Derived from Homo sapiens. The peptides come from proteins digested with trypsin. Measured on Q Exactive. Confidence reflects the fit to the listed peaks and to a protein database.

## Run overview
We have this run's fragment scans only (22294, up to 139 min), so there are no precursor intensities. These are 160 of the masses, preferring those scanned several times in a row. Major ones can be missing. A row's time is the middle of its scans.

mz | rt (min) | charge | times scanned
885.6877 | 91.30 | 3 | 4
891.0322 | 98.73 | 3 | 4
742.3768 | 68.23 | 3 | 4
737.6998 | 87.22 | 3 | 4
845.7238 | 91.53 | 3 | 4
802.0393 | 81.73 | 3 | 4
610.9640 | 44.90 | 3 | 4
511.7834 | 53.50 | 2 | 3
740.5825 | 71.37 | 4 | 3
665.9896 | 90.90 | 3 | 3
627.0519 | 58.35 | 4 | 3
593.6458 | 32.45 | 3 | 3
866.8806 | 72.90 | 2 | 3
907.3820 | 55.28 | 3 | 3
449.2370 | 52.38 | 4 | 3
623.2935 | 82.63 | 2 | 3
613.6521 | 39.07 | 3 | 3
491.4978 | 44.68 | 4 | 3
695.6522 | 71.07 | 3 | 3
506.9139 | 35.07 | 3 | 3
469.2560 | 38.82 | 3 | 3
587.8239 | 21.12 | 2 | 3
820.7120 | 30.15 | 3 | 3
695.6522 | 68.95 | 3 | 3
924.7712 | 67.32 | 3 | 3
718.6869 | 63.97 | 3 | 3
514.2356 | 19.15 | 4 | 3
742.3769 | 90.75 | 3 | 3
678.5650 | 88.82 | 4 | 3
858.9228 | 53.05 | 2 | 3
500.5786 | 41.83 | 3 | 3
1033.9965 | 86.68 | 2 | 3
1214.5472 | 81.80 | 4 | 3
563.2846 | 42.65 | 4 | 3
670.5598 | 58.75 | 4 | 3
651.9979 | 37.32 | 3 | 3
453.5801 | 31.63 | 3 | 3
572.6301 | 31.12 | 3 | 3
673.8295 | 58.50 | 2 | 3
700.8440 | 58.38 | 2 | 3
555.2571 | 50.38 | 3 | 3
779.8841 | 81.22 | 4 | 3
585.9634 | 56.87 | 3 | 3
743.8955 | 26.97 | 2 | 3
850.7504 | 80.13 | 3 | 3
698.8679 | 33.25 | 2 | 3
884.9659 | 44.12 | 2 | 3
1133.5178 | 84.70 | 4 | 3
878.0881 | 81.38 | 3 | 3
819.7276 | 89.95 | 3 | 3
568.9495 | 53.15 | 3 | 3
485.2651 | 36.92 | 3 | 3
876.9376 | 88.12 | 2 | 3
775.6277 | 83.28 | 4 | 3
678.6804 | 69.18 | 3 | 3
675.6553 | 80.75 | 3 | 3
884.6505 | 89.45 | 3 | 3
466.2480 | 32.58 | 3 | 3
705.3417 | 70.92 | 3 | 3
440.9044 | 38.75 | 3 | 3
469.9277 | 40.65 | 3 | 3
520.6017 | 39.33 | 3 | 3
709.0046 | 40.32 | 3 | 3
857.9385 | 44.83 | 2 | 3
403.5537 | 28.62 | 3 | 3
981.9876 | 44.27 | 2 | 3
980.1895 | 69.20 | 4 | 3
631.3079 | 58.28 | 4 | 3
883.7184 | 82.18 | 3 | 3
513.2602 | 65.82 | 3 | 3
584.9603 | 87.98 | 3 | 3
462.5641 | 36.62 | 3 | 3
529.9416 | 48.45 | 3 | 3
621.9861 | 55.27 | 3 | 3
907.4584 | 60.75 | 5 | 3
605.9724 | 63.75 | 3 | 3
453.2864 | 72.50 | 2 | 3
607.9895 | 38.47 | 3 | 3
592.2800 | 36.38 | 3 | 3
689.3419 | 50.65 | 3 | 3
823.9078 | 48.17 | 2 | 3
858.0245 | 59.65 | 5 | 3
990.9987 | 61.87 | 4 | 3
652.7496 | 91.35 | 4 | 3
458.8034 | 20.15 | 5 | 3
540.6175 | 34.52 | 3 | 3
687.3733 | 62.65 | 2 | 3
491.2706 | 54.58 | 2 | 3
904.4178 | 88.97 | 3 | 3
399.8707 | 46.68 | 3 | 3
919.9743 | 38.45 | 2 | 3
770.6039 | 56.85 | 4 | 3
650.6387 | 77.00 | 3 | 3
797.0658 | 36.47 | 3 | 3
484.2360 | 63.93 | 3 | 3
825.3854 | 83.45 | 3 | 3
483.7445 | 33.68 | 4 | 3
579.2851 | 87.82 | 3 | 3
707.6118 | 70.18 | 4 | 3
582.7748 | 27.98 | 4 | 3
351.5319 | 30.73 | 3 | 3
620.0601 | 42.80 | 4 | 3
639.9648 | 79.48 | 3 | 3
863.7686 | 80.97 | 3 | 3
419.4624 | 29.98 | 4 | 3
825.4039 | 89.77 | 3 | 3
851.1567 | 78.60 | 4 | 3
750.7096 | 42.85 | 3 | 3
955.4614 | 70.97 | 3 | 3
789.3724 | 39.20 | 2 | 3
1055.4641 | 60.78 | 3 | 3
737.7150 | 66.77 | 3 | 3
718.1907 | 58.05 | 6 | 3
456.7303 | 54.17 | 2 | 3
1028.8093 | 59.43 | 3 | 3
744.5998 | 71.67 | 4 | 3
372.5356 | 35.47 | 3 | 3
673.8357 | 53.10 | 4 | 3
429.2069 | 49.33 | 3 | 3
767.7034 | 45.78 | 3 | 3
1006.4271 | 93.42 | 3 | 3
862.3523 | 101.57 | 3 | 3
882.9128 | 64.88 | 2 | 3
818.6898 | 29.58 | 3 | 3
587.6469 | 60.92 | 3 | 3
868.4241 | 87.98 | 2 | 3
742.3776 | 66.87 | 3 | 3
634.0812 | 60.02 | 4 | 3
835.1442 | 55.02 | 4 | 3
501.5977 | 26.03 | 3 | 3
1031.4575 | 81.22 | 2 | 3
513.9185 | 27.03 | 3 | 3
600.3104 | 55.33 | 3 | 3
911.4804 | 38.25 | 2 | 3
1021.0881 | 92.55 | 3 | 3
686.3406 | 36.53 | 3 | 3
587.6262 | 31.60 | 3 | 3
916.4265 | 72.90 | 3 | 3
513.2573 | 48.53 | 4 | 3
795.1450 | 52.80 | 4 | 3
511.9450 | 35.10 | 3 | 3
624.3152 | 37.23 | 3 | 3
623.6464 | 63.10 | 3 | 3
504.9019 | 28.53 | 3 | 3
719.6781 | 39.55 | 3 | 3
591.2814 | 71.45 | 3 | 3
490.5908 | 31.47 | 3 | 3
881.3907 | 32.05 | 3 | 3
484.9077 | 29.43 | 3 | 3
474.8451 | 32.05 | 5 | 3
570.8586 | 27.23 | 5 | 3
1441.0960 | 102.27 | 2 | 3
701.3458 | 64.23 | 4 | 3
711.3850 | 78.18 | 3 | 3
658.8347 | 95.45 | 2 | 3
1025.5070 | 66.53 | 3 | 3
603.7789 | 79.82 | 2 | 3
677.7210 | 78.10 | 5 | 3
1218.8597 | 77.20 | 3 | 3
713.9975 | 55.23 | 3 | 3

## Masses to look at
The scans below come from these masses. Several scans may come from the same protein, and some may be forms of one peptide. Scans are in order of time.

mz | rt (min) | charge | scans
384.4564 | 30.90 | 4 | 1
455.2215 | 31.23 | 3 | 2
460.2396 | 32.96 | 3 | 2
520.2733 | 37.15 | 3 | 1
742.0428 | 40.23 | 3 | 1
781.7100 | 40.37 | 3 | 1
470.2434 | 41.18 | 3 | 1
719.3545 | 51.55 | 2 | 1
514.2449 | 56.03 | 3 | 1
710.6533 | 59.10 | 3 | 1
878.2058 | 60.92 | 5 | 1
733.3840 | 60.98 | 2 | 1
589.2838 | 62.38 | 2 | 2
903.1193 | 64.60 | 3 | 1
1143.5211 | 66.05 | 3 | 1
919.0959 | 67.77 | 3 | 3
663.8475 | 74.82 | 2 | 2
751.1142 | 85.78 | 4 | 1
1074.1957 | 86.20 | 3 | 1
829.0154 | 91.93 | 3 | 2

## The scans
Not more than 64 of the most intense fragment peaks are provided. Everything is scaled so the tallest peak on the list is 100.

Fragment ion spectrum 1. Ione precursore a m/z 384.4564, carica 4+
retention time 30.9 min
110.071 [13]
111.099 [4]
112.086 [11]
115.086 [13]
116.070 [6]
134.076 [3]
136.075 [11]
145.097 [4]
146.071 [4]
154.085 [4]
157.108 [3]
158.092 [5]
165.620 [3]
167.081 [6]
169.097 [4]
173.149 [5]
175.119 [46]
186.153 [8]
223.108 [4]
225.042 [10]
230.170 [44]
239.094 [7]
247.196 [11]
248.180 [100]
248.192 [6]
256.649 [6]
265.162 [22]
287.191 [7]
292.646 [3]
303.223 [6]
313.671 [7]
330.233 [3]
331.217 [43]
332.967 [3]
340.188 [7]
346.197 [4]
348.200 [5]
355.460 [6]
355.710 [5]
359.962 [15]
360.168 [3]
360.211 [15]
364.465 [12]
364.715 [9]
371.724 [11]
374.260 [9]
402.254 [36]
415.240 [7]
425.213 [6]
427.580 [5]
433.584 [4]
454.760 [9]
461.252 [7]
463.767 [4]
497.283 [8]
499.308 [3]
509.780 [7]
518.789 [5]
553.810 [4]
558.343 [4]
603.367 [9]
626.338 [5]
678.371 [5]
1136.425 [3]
Interpreted peaks: y1 (175.119), y4^2 (265.162), b1 (331.217), b2 (402.254), b3 (499.308), b5^2 (371.724), y1-H2O (157.108), y1-NH3 (158.092), y3-NH3 (415.240), y4-NH3^2 (256.649), y6-H3PO4^2 (348.200), b7-H3PO4^2 (454.760), b9-H3PO4^2 (553.810), a1 (303.223), a2 (374.260), precursor-H3PO4^4 (359.962), Imm-R-NH3 (112.086), cleaved tag (230.170), precursor-H3PO4^4 iso1 (360.211)
Best hit: (+229.16)-TAPSRPS(+79.97)PTRR (very high)

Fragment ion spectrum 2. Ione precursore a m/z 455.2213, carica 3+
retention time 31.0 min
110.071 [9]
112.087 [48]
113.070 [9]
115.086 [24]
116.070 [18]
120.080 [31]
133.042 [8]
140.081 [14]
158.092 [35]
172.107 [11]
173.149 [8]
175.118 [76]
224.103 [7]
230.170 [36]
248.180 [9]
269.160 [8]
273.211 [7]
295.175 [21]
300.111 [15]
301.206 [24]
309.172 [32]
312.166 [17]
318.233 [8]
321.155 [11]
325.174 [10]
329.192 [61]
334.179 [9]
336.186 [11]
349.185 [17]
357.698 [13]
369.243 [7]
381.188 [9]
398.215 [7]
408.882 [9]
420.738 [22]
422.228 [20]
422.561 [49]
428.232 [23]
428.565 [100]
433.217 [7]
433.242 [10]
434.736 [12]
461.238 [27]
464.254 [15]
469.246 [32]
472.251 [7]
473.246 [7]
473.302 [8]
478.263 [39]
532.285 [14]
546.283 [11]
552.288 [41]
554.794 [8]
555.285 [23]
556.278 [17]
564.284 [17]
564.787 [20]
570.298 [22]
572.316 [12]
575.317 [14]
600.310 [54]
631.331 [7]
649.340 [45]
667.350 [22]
Interpreted peaks: y1 (175.118), y3 (329.192), b1 (301.206), b2 (461.238), b3^2 (309.172), b4^2 (357.698), b6^2 (434.736), y1-NH3 (158.092), y3-NH3 (312.166), y4-H3PO4 (398.215), y6-H3PO4 (552.288), y7-H3PO4 (649.340), y7-H3PO4^2 (325.174), b3-NH3 (600.310), b4-NH3^2 (349.185), b7-H3PO4^2 (469.246), b9-H3PO4^2 (546.283), a1 (273.211), a2 (433.242), precursor-H3PO4^3 (422.561), Imm-R-NH3 (112.087), Imm-C(cam) (133.042), cleaved tag (230.170)
Best hit: (+229.16)-AC(+57.02)RPPGS(+79.97)PGR (very high)

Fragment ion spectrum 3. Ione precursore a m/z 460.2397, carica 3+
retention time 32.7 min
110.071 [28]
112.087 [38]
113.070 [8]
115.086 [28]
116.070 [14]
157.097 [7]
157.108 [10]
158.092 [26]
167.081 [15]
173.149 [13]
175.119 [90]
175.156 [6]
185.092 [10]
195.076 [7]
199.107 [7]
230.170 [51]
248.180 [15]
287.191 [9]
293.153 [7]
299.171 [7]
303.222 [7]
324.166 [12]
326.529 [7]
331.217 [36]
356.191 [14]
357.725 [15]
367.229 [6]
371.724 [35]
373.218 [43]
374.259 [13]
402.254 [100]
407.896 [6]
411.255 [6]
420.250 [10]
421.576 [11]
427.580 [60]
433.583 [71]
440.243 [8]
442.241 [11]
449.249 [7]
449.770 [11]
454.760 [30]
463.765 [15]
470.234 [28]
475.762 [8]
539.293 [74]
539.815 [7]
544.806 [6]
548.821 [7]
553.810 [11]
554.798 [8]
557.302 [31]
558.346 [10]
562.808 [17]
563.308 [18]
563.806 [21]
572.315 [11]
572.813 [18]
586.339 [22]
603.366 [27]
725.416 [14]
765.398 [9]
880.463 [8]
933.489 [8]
Relative to scan 1, this peptide measures about 156.10 Da lighter. The peaks in common include scan 1's b1, b2, b5^2 and y1.
Interpreted peaks: y1 (175.119), y3 (373.218), b1 (331.217), b2 (402.254), b4 (586.339), b5^2 (371.724), b6^2 (420.250), y1-H2O (157.108), y1-NH3 (158.092), y3-NH3 (356.191), y4-H3PO4 (442.241), y5-H3PO4 (539.293), y8-H3PO4^2 (440.243), y9-H3PO4^2 (475.762), b5-NH3 (725.416), b7-H3PO4^2 (454.760), b9-H3PO4^2 (553.810), a1 (303.222), a2 (374.259), a4 (558.346), precursor-H3PO4^3 (427.580), internal PS-CO (157.097), internal PS-H2O (167.081), internal PS (185.092), internal PT (199.107), Imm-R-NH3 (112.087), cleaved tag (230.170)
Best hit: (+229.16)-TAPSRPS(+79.97)PTR (very high)

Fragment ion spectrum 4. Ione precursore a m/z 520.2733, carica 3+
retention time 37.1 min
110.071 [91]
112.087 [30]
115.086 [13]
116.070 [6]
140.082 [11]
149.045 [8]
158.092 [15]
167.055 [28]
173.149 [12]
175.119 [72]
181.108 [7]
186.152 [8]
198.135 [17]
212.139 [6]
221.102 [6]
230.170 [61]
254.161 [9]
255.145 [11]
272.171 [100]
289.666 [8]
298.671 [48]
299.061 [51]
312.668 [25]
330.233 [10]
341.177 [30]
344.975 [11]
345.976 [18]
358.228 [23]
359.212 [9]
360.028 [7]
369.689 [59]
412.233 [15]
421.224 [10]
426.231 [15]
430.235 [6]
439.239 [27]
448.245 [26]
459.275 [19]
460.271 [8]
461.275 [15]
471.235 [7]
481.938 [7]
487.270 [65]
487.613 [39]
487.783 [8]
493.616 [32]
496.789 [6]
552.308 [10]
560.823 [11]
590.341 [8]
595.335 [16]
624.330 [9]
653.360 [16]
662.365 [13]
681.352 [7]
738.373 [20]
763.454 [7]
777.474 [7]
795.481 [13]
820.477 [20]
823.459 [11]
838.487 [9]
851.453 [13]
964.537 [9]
Interpreted peaks: no assignments
Best hit: unidentified

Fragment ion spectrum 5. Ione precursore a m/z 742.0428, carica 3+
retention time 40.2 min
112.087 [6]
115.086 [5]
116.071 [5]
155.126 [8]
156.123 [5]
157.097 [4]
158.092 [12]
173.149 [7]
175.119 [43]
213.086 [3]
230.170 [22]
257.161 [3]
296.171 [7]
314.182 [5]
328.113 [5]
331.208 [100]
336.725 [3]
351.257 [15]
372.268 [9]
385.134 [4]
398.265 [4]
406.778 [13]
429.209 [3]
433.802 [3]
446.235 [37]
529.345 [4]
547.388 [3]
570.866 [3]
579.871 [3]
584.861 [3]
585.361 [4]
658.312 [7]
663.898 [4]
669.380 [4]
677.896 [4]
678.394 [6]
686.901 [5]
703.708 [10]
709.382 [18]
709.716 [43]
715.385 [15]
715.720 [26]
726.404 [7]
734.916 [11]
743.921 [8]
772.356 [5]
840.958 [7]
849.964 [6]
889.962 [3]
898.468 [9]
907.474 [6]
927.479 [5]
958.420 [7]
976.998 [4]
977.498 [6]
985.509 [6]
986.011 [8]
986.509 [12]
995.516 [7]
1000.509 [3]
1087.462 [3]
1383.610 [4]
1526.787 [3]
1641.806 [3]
Interpreted peaks: y1 (175.119), y3 (331.208), y4 (446.235), y6 (658.312), y7 (772.356), y9 (958.420), y10 (1087.462), b2^2 (372.268), y1-NH3 (158.092), y2-NH3 (257.161), y3-NH3 (314.182), y4-NH3 (429.209), y13-H3PO4 (1383.610), b3-H3PO4^2 (406.778), b6-H3PO4^2 (584.861), b8-H3PO4^2 (677.896), b9-H3PO4^2 (734.916), b11-H3PO4^2 (840.958), b12-H3PO4^2 (898.468), precursor-H3PO4^3 (709.382), internal GV (157.097), internal PD (213.086), internal PDD (328.113), internal PDDG (385.134), Imm-R-NH3 (112.087), cleaved tag (230.170), b6-H3PO4^2 iso1 (585.361), b8-H3PO4^2 iso1 (678.394), precursor-H3PO4^3 iso1 (709.716)
Best hit: (+229.16)-K(+229.16)RS(+79.97)VQEGENPDDGVR (very high)

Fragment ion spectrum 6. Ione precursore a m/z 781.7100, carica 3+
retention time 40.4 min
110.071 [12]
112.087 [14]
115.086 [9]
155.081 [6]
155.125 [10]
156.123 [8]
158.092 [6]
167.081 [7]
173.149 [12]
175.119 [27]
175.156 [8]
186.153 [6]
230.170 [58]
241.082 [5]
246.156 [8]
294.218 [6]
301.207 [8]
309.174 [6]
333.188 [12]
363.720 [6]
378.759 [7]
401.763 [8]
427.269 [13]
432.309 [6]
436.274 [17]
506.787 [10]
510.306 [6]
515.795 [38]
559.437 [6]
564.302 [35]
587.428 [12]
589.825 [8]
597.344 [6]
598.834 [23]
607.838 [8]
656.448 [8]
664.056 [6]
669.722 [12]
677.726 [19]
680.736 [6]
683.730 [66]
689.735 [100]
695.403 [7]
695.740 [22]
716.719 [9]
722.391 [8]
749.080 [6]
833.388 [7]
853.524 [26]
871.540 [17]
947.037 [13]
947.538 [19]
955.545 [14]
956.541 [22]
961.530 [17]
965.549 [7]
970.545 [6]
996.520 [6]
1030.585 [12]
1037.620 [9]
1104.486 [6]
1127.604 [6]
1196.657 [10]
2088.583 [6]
Interpreted peaks: y1 (175.119), y2 (246.156), y3 (333.188), y7 (1030.585), y7^2 (515.795), b1 (587.428), b1^2 (294.218), y1-NH3 (158.092), y7-H2O^2 (506.787), y9-H3PO4 (1196.657), y9-H3PO4^2 (598.834), b2-H3PO4 (656.448), a1 (559.437), Imm-R-NH3 (112.087), cleaved tag (230.170)
Best hit: (+229.16)-K(+229.16)S(+79.97)QS(+79.97)PS(+79.97)PK(+229.16)NESAR (moderate)

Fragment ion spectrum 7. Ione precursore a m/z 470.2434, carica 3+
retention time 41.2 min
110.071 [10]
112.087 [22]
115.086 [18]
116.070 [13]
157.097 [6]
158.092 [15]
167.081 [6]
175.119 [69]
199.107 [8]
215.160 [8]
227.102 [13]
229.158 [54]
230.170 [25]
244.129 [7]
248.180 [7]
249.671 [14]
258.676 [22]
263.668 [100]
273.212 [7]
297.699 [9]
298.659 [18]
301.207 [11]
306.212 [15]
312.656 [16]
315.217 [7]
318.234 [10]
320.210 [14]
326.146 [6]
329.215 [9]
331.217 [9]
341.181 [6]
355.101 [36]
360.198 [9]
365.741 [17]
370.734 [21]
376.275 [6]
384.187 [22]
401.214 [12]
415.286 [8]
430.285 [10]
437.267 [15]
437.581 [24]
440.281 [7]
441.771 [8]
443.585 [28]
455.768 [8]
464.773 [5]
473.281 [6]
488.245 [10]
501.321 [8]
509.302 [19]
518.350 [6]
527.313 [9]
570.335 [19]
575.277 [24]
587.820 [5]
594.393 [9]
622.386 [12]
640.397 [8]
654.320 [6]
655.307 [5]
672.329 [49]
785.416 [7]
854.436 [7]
Interpreted peaks: y1 (175.119), y3 (401.214), y4 (488.245), y5 (575.277), y6 (672.329), y7 (785.416), b1 (301.207), b2^2 (229.158), b3^2 (312.656), y1-NH3 (158.092), y3-NH3 (384.187), y6-H2O (654.320), y6-NH3 (655.307), y8-H3PO4 (854.436), b2-NH3 (440.281), b3-H3PO4^2 (263.668), b4-H3PO4^2 (320.210), b7-H3PO4^2 (455.768), a1 (273.212), precursor-H3PO4^3 (437.581), internal PE-CO (199.107), internal PE (227.102), Imm-R-NH3 (112.087), cleaved tag (230.170)
Best hit: (+229.16)-ARS(+79.97)LPSSPER (very high)

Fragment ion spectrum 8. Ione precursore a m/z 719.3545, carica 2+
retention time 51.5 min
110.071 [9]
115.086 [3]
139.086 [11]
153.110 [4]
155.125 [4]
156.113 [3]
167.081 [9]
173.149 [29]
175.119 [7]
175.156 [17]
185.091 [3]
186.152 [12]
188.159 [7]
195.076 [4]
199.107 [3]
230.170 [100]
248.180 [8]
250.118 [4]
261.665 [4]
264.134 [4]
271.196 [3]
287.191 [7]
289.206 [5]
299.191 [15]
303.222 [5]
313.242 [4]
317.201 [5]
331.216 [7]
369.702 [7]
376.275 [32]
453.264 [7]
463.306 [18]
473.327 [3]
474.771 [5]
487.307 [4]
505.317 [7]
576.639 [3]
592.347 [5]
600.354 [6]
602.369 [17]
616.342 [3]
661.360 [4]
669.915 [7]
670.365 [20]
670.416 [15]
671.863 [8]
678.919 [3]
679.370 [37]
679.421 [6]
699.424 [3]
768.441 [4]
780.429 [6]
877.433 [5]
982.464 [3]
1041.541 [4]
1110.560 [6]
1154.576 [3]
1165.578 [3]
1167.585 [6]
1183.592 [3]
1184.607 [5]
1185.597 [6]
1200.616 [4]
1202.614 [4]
Interpreted peaks: y1 (376.275), y2 (463.306), y3 (592.347), y5 (780.429), y7 (1041.541), b6-H3PO4 (877.433), precursor-H3PO4^2 (670.365), cleaved tag (230.170)
Best hit: (+229.16)-S(+79.97)FNTSESK(+229.16) (high)

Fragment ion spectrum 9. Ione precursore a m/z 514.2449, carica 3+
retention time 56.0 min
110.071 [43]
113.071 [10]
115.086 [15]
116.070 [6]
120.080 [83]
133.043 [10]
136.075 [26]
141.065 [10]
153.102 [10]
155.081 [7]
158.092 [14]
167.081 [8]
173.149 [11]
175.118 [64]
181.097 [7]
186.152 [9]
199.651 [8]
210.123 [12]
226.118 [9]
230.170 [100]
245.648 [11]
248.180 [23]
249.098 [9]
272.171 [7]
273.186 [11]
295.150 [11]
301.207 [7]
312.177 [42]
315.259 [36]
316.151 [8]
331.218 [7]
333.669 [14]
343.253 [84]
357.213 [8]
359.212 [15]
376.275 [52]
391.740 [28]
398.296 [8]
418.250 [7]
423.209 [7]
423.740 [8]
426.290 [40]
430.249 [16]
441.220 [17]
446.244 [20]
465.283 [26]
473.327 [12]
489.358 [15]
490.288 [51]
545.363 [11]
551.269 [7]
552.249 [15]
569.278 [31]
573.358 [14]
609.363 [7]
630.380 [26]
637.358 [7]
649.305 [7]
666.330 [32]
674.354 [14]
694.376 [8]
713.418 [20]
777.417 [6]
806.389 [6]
Interpreted peaks: y1 (175.118), y2 (312.177), y3 (441.220), y4 (569.278), y5 (666.330), y5^2 (333.669), b1 (343.253), b2 (490.288), b3 (637.358), b4 (694.376), y1-NH3 (158.092), y2-NH3 (295.150), y3-H2O (423.209), y4-H2O (551.269), y4-NH3 (552.249), y5-NH3 (649.305), y7-H3PO4 (806.389), b2-CH4SO (426.290), b3-CH4SO (573.358), b4-CH4SO (630.380), b5-H3PO4 (777.417), a1 (315.259), a3 (609.363), internal PQ (226.118), Imm-H (110.071), Imm-F (120.080), cleaved tag (230.170)
Best hit: (+229.16)-IM(+15.99)FGT(+79.97)PQEHR (very high)

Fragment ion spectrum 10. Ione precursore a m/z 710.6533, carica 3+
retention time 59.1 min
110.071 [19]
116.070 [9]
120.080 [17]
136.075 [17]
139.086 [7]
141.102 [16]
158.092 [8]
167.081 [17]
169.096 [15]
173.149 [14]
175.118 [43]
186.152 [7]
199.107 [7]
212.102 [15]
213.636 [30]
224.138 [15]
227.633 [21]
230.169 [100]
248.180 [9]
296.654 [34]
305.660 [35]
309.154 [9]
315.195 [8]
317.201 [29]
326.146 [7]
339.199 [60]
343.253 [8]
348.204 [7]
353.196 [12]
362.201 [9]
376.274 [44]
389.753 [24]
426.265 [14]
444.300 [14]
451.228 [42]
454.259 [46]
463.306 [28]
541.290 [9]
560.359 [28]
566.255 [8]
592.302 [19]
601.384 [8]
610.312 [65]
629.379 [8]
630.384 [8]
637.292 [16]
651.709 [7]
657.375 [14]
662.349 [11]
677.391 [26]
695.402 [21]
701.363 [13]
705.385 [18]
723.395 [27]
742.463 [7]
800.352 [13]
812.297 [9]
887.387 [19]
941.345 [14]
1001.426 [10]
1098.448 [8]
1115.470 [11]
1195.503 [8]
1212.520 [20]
Interpreted peaks: y1 (175.118), y3 (451.228), y4 (566.255), y5 (637.292), y6 (800.352), y7 (887.387), y8 (1001.426), y9 (1115.470), y10 (1212.520), b1 (317.201), b2 (454.259), b2^2 (227.633), b3 (541.290), y1-NH3 (158.092), y9-NH3 (1098.448), y10-NH3 (1195.503), b4-H3PO4 (610.312), b4-H3PO4^2 (305.660), b5-H3PO4 (723.395), b5-H3PO4^2 (362.201), a2 (426.265), internal PN (212.102), internal PPN (309.154), internal PNN (326.146), Imm-H (110.071), Imm-F (120.080), Imm-Y (136.075), cleaved tag (230.169)
Best hit: (+229.16)-SHSS(+79.97)LPPNNSYADFER (very high)

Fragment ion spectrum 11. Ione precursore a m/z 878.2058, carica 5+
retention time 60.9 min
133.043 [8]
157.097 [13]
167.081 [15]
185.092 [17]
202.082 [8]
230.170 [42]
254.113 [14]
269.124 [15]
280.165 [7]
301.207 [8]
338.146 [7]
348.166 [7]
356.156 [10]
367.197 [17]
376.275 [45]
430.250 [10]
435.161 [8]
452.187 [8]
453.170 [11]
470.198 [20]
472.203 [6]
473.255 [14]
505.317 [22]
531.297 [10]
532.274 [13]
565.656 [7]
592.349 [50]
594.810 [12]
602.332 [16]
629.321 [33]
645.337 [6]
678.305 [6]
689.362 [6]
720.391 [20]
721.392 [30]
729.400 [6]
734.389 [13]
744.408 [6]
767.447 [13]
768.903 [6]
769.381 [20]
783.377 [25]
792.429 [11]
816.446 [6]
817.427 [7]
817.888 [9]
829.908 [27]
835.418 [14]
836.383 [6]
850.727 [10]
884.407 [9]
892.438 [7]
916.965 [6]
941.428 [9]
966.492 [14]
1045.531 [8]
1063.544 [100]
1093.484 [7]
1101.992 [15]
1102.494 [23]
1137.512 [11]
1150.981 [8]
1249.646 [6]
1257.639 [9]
Interpreted peaks: y1 (376.275), y2 (505.317), y3 (592.349), y4 (721.392), y5 (792.429), y7 (966.492), y8 (1063.544), y8^2 (532.274), y10 (1249.646), b1 (301.207), b2 (430.250), b3 (531.297), b4 (602.332), b5 (689.362), b6 (817.427), b9^2 (594.810), b10^2 (678.305), b12^2 (783.377), b14^2 (884.407), b15^2 (941.428), b19^2 (1150.981), y8-H2O (1045.531), b10-H3PO4 (1257.639), b10-H3PO4^2 (629.321), b12-H3PO4^2 (734.389), b13-H2O^2 (817.888), b14-H3PO4^2 (835.418), b15-H3PO4^2 (892.438), b19-H3PO4^2 (1101.992), b20-H3PO4^2 (1137.512), internal PS-CO (157.097), internal PS-H2O (167.081), internal PS (185.092), internal NS (202.082), internal PGN (269.124), internal PGNS (356.156), internal PGNSN (470.198), internal PSSAE (472.203), Imm-C(cam) (133.043), cleaved tag (230.170), b19-H3PO4^2 iso1 (1102.494)
Best hit: (+229.16)-AETASQSQRS(+79.97)PISDNSGC(+57.02)DAPGNSNPSLSVPSSAESEK(+229.16) (high); (+229.16)-AETASQS(+79.97)QRSPISDNSGC(+57.02)DAPGNSNPSLSVPSSAESEK(+229.16) (very low)

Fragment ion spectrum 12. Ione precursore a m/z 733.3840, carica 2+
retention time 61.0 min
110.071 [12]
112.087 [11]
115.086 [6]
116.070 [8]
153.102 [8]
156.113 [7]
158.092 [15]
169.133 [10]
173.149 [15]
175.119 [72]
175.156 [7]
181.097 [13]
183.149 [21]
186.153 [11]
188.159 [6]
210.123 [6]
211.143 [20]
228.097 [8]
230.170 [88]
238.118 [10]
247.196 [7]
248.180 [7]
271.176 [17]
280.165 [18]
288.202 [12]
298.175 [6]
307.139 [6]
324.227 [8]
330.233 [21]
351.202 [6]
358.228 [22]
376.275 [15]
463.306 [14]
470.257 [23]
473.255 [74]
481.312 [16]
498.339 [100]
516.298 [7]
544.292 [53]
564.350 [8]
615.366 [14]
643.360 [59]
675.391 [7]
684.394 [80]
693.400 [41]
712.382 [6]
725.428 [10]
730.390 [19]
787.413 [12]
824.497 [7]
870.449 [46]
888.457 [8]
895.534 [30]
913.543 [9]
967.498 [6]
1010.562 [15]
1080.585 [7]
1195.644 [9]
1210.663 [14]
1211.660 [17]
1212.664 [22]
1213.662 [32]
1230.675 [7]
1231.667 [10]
Interpreted peaks: y1 (175.119), y2 (288.202), y4 (498.339), b1 (358.228), b2 (473.255), b3 (544.292), b4 (643.360), b5 (730.390), b6 (787.413), y1-NH3 (158.092), y2-NH3 (271.176), y4-NH3 (481.312), y7-H3PO4 (725.428), y8-H3PO4 (824.497), y9-H3PO4 (895.534), y10-H3PO4 (1010.562), b5-H2O (712.382), b7-H3PO4 (870.449), b8-H3PO4 (967.498), b9-H3PO4 (1080.585), a1 (330.233), a3 (516.298), a4 (615.366), precursor-H3PO4^2 (684.394), internal PL-CO (183.149), internal PL (211.143), internal PLL (324.227), Imm-R-NH3 (112.087), cleaved tag (230.170)
Best hit: (+229.16)-QDAVSGT(+79.97)PLLR (very high)

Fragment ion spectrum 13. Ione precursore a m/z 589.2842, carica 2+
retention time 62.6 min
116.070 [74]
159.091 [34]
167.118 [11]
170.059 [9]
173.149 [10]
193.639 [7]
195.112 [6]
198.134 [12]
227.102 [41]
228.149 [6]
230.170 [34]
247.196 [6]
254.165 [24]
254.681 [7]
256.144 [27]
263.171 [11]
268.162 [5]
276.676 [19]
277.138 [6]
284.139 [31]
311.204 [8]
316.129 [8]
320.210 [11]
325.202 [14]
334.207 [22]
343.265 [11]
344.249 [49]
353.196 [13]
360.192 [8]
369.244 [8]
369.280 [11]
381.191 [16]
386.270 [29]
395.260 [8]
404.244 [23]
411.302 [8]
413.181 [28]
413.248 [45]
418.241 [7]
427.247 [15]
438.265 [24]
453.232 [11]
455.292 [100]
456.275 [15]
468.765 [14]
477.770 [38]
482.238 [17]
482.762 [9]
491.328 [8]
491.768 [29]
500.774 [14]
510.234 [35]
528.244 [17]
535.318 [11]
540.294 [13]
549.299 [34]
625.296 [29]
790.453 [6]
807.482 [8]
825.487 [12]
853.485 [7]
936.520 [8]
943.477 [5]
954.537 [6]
Interpreted peaks: y1 (116.070), y4 (528.244), y5 (625.296), b1 (386.270), y2-H2O (227.102), y3-H2O (413.181), y4-H2O (510.234), b2-H3PO4 (455.292), b4-H3PO4^2 (325.202), b5-H3PO4^2 (418.241), b6-H3PO4^2 (482.762), precursor-H3PO4^2 (540.294), internal PPW (381.191), Imm-W (159.091), cleaved tag (230.170)
Best hit: (+229.16)-RS(+79.97)PPWEP (very high)

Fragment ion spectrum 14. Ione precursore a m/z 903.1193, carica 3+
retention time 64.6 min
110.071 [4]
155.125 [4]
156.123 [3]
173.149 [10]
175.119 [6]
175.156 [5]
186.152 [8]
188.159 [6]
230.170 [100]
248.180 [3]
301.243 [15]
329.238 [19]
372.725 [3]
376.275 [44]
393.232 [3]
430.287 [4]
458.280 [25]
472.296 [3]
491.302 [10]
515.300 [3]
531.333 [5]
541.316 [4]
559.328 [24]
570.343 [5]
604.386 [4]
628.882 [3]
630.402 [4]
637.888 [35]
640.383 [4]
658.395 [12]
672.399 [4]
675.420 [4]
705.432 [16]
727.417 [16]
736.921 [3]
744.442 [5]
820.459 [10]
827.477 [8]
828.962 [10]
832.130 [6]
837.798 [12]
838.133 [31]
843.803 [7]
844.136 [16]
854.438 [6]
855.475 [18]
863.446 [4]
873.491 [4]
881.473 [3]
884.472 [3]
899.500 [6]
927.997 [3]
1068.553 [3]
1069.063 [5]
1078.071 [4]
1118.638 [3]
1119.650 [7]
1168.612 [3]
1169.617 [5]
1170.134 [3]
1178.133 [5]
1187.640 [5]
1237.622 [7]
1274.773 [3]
Interpreted peaks: y1 (376.275), y2 (491.302), y3 (604.386), y4 (705.432), y5 (820.459), y7 (1274.773), y7^2 (637.888), b1 (329.238), b2 (458.280), b3 (559.328), b4 (658.395), y7-H2O^2 (628.882), y8-H3PO4^2 (672.399), y9-H3PO4^2 (736.921), y11-H3PO4^2 (828.962), b3-H2O (541.316), b4-H2O (640.383), b5-H3PO4 (727.417), b6-H3PO4 (855.475), b9-H3PO4 (1168.612), a1 (301.243), a2 (430.287), a3 (531.333), a4 (630.402), internal PK(+229.16)D (570.343), internal PK(+229.16)DTID (899.500), cleaved tag (230.170), b9-H3PO4 iso1 (1169.617)
Best hit: (+229.16)-VETVS(+79.97)QPSES(+79.97)PK(+229.16)DTIDK(+229.16) (high); (+229.16)-VETVSQPS(+79.97)ES(+79.97)PK(+229.16)DTIDK(+229.16) (very low)

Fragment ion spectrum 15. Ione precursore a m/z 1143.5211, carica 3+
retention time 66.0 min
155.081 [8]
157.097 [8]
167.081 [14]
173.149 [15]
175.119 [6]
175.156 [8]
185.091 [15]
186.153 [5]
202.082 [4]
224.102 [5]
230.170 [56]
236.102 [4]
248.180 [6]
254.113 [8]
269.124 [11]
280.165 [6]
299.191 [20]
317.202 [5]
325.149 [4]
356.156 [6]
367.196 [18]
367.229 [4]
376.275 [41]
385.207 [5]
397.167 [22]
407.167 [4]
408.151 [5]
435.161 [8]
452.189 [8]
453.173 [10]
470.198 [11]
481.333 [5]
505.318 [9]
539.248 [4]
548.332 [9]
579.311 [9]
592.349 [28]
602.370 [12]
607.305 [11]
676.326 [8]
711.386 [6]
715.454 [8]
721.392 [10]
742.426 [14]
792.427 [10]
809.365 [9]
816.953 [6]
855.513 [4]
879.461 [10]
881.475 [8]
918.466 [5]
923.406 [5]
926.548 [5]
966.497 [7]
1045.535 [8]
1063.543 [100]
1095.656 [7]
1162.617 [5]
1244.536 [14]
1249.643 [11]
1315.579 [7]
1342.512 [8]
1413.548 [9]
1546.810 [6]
Compared with scan 11, this peptide measures about 958.45 Da lighter. The peaks in common include scan 11's y1, y2, y3, y4, y5, y7, y8 and y10.
Interpreted peaks: y1 (376.275), y2 (505.318), y3 (592.349), y4 (721.392), y5 (792.427), y6 (879.461), y7 (966.497), y8 (1063.543), y9 (1162.617), y10 (1249.643), y13 (1546.810), b1 (397.167), b3 (607.305), b5 (809.365), b6 (923.406), b10 (1342.512), b11 (1413.548), y8-H2O (1045.535), b4-H2O (676.326), b5-H3PO4 (711.386), b10-H3PO4 (1244.536), b11-H3PO4 (1315.579), a3 (579.311), internal PG (155.081), internal PS-CO (157.097), internal PS-H2O (167.081), internal PS (185.091), internal NS (202.082), internal PGN (269.124), internal PGNS (356.156), internal PSLS (385.207), internal PGNSN (470.198), cleaved tag (230.170)
Best hit: (+229.16)-S(+79.97)PISDNSGC(+57.02)DAPGNSNPSLSVPSSAESEK(+229.16) (very high)

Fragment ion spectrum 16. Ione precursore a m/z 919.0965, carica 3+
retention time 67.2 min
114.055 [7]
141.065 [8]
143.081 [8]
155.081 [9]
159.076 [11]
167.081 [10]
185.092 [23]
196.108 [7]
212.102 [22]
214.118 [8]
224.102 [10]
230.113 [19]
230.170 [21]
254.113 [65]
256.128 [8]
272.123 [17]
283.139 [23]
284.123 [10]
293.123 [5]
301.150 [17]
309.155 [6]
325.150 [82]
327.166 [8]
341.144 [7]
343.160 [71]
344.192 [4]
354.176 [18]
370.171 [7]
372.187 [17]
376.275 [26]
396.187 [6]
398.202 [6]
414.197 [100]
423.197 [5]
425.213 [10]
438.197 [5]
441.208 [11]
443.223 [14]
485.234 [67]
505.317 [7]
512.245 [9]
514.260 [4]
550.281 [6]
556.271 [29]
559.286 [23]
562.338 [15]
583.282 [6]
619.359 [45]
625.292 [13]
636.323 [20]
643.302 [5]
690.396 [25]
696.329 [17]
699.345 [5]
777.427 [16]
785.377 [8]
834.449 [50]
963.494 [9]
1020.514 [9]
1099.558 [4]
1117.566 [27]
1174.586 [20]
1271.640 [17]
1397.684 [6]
Interpreted peaks: y1 (376.275), y2 (505.317), y3 (562.338), y8 (1099.558), y8^2 (550.281), cleaved tag (230.170)
Best hit: (+229.16)-DIEPGDEVTC(+57.02)FYGEGFFGEK(+229.16) isolated at M+1 (low)

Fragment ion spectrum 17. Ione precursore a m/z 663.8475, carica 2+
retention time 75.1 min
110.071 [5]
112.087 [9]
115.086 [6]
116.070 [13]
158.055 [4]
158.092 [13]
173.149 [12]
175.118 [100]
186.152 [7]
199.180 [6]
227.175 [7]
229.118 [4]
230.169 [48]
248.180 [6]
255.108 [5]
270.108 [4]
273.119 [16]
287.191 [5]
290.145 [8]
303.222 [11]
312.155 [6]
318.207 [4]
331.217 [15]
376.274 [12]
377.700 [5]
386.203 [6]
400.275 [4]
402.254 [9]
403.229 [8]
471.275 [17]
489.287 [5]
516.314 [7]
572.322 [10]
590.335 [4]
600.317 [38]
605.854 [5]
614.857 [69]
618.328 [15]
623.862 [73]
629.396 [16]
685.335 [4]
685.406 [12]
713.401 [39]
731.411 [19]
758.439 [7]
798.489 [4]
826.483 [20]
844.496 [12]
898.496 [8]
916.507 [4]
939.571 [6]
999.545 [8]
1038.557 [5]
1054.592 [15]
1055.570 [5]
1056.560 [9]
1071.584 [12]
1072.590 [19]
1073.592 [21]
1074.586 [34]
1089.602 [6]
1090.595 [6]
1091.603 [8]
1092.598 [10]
Interpreted peaks: y1 (175.118), y2 (290.145), y3 (403.229), y4 (516.314), y5 (629.396), y6 (758.439), b1 (331.217), b2 (402.254), y1-NH3 (158.092), y2-NH3 (273.119), y3-NH3 (386.203), y8-H3PO4 (898.496), b3-H3PO4 (471.275), b4-H3PO4 (600.317), b5-H3PO4 (713.401), b6-H3PO4 (826.483), b7-H3PO4 (939.571), b8-H3PO4 (1054.592), a1 (303.222), precursor-H3PO4^2 (614.857), internal LL-CO (199.180), internal LL (227.175), internal LD (229.118), Imm-R-NH3 (112.087), cleaved tag (230.169)
Best hit: (+229.16)-TAS(+79.97)ELLLDR (very high)

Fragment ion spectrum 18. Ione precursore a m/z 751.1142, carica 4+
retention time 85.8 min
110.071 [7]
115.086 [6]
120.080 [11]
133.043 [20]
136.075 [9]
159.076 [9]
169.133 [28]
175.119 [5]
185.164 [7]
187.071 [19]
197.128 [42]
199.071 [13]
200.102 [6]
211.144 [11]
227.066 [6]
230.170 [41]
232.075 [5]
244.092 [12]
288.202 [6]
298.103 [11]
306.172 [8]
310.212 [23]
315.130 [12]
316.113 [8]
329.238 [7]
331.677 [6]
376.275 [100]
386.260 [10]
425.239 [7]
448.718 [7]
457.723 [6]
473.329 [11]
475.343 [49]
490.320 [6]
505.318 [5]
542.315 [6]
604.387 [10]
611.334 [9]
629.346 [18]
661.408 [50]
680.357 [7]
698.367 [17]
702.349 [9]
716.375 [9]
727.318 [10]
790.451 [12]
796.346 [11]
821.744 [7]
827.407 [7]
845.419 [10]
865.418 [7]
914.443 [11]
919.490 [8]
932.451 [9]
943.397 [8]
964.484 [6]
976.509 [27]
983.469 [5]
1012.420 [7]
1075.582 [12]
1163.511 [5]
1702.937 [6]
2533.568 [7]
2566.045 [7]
Interpreted peaks: y1 (376.275), y2 (475.343), y3 (604.387), y4 (661.408), y5 (790.451), y6 (919.490), y7 (976.509), y8 (1075.582), b1 (329.238), b2 (386.260), b5 (727.318), b7 (943.397), b4-H3PO4 (542.315), b5-H3PO4 (629.346), b6-H3PO4 (716.375), b6-H2O (796.346), b7-H3PO4 (845.419), b8-H3PO4 (932.451), b8-H2O (1012.420), b10-H3PO4 (1163.511), internal GE-CO (159.076), internal PV-CO (169.133), internal GE (187.071), internal PV (197.128), internal AQ (200.102), internal LP (211.144), internal C(+57.02)A (232.075), internal QD (244.092), internal GEE-H2O (298.103), internal LPV (310.212), internal AQD (315.130), internal GEE (316.113), internal DLPV (425.239), Imm-C(cam) (133.043), cleaved tag (230.170)
Best hit: (+229.16)-VGS(+79.97)SSSESC(+57.02)AQDLPVLVGEEGEVK(+229.16) (low); (+229.16)-VGSS(+79.97)SSESC(+57.02)AQDLPVLVGEEGEVK(+229.16) (very low); (+229.16)-VGSSS(+79.97)SESC(+57.02)AQDLPVLVGEEGEVK(+229.16) (very low)

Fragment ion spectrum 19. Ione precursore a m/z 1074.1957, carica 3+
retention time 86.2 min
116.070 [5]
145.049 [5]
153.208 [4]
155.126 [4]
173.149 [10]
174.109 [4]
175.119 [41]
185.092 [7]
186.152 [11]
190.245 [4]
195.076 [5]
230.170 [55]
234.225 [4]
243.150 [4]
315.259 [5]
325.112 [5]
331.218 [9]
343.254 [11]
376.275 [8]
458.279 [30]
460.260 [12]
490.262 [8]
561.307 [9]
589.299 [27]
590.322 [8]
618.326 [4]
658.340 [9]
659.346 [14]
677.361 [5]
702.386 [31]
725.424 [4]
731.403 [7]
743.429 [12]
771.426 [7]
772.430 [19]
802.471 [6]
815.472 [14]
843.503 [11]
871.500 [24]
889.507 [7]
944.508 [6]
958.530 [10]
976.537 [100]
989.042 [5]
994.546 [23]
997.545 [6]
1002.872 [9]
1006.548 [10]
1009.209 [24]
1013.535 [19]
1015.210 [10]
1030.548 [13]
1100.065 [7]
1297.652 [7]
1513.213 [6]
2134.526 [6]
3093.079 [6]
Interpreted peaks: y1 (175.119), y4 (490.262), y5 (618.326), y6 (731.403), y9 (1030.548), b1 (331.218), b2 (460.260), b3 (589.299), b4 (702.386), b5 (815.472), b6 (944.508), y16-H3PO4^2 (1006.548), b7-H3PO4 (1013.535), a3 (561.307), cleaved tag (230.170)
Best hit: (+229.16)-TEELIES(+79.97)PK(+229.16)LES(+79.97)SEGEIIQTVDR (low); (+229.16)-TEELIES(+79.97)PK(+229.16)LESS(+79.97)EGEIIQTVDR (very low); (+229.16)-TEELIESPK(+229.16)LES(+79.97)S(+79.97)EGEIIQTVDR (very low)

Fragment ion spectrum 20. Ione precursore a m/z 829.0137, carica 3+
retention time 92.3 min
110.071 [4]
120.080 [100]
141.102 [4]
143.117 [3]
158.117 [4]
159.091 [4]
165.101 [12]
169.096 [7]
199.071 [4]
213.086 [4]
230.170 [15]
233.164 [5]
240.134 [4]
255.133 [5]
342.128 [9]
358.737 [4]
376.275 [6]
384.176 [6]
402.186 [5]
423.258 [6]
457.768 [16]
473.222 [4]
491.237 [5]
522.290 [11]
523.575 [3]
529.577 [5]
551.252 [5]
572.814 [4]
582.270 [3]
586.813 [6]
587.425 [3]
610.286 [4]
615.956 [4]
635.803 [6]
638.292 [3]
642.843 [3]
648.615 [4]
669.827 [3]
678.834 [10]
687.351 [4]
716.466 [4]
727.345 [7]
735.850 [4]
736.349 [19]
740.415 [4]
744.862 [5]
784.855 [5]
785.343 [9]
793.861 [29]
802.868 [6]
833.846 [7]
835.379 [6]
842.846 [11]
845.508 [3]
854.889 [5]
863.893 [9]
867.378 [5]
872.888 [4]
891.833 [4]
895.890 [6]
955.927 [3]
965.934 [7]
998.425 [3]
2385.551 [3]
Interpreted peaks: b1 (587.425), b2 (716.466), b2^2 (358.737), b3 (845.508), b3^2 (423.258), Imm-F (120.080), cleaved tag (230.170)
Best hit: (+229.16)-K(+229.16)EEEDDY(+79.97)EAASDFY(+79.97)R (low); (+229.16)-K(+229.16)EEEDDY(+79.97)EAAS(+79.97)DFYR (very low)

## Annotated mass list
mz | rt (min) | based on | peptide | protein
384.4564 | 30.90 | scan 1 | (+229.16)-TAPSRPS(+79.97)PTRR | NCOA5
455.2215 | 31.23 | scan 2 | (+229.16)-AC(+57.02)RPPGS(+79.97)PGR | PPP1R3D
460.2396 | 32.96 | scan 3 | (+229.16)-TAPSRPS(+79.97)PTR | NCOA5
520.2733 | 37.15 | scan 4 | unlabelled | -
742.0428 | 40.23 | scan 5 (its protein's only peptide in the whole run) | (+229.16)-K(+229.16)RS(+79.97)VQEGENPDDGVR | RBM34 (rests on one peptide)
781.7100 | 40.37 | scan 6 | (+229.16)-K(+229.16)S(+79.97)QS(+79.97)PS(+79.97)PK(+229.16)NESAR (uncertain) | SCAF11, if the peptide is right
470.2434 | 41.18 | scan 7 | (+229.16)-ARS(+79.97)LPSSPER | PPP1R3D
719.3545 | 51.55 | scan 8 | (+229.16)-S(+79.97)FNTSESK(+229.16) | RPS6KC1
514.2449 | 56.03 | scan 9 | (+229.16)-IM(+15.99)FGT(+79.97)PQEHR | NCOA5
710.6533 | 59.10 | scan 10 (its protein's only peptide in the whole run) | (+229.16)-SHSS(+79.97)LPPNNSYADFER | DAPK3 (rests on one peptide)
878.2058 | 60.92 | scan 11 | (+229.16)-AETASQSQRS(+79.97)PISDNSGC(+57.02)DAPGNSNPSLSVPSSAESEK(+229.16) (site uncertain) | SCAF11
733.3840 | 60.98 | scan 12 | (+229.16)-QDAVSGT(+79.97)PLLR | PIEZO1
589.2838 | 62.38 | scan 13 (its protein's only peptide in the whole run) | (+229.16)-RS(+79.97)PPWEP | ASH2L (rests on one peptide)
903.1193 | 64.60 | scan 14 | (+229.16)-VETVS(+79.97)QPSES(+79.97)PK(+229.16)DTIDK(+229.16) (site uncertain) | SCAF11
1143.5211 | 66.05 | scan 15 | (+229.16)-S(+79.97)PISDNSGC(+57.02)DAPGNSNPSLSVPSSAESEK(+229.16) | SCAF11
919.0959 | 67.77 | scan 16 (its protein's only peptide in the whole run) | (+229.16)-DIEPGDEVTC(+57.02)FYGEGFFGEK(+229.16) isolated at M+1 (only a guess) | KMT5C, if the peptide is right (rests on one peptide)
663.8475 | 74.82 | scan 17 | (+229.16)-TAS(+79.97)ELLLDR | PIEZO1
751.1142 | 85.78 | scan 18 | (+229.16)-VGS(+79.97)SSSESC(+57.02)AQDLPVLVGEEGEVK(+229.16) (site uncertain) | SCAF11
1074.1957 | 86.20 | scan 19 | (+229.16)-TEELIES(+79.97)PK(+229.16)LES(+79.97)SEGEIIQTVDR (site uncertain) | SCAF11
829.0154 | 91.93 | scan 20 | (+229.16)-K(+229.16)EEEDDY(+79.97)EAASDFY(+79.97)R (only a guess) | RPS6KC1, if the peptide is right

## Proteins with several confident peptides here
- Scans 1, 3 and 9: 3 peptides of Nuclear receptor coactivator 5 (NCOA5, Q9HCD5). These scans cover residues 3-13 and 270-279 of its 579 residues.
- Scans 2 and 7: 2 peptides of Protein phosphatase 1 regulatory subunit 3D (PPP1R3D, O95685). These scans cover residues 40-49 and 72-81 of its 299 residues.
- Scans 11, 14, 15, 18 and 19: 5 peptides of Protein SCAF11 (SCAF11, Q99590). These scans cover residues 329-366, 470-493, 602-624 and 767-783 of its 1463 residues. Scan 6 may belong here too.
- Scans 12 and 17: 2 peptides of Piezo-type mechanosensitive ion channel component 1 (PIEZO1, Q92508). These scans cover residues 728-738 and 1644-1652 of its 2521 residues.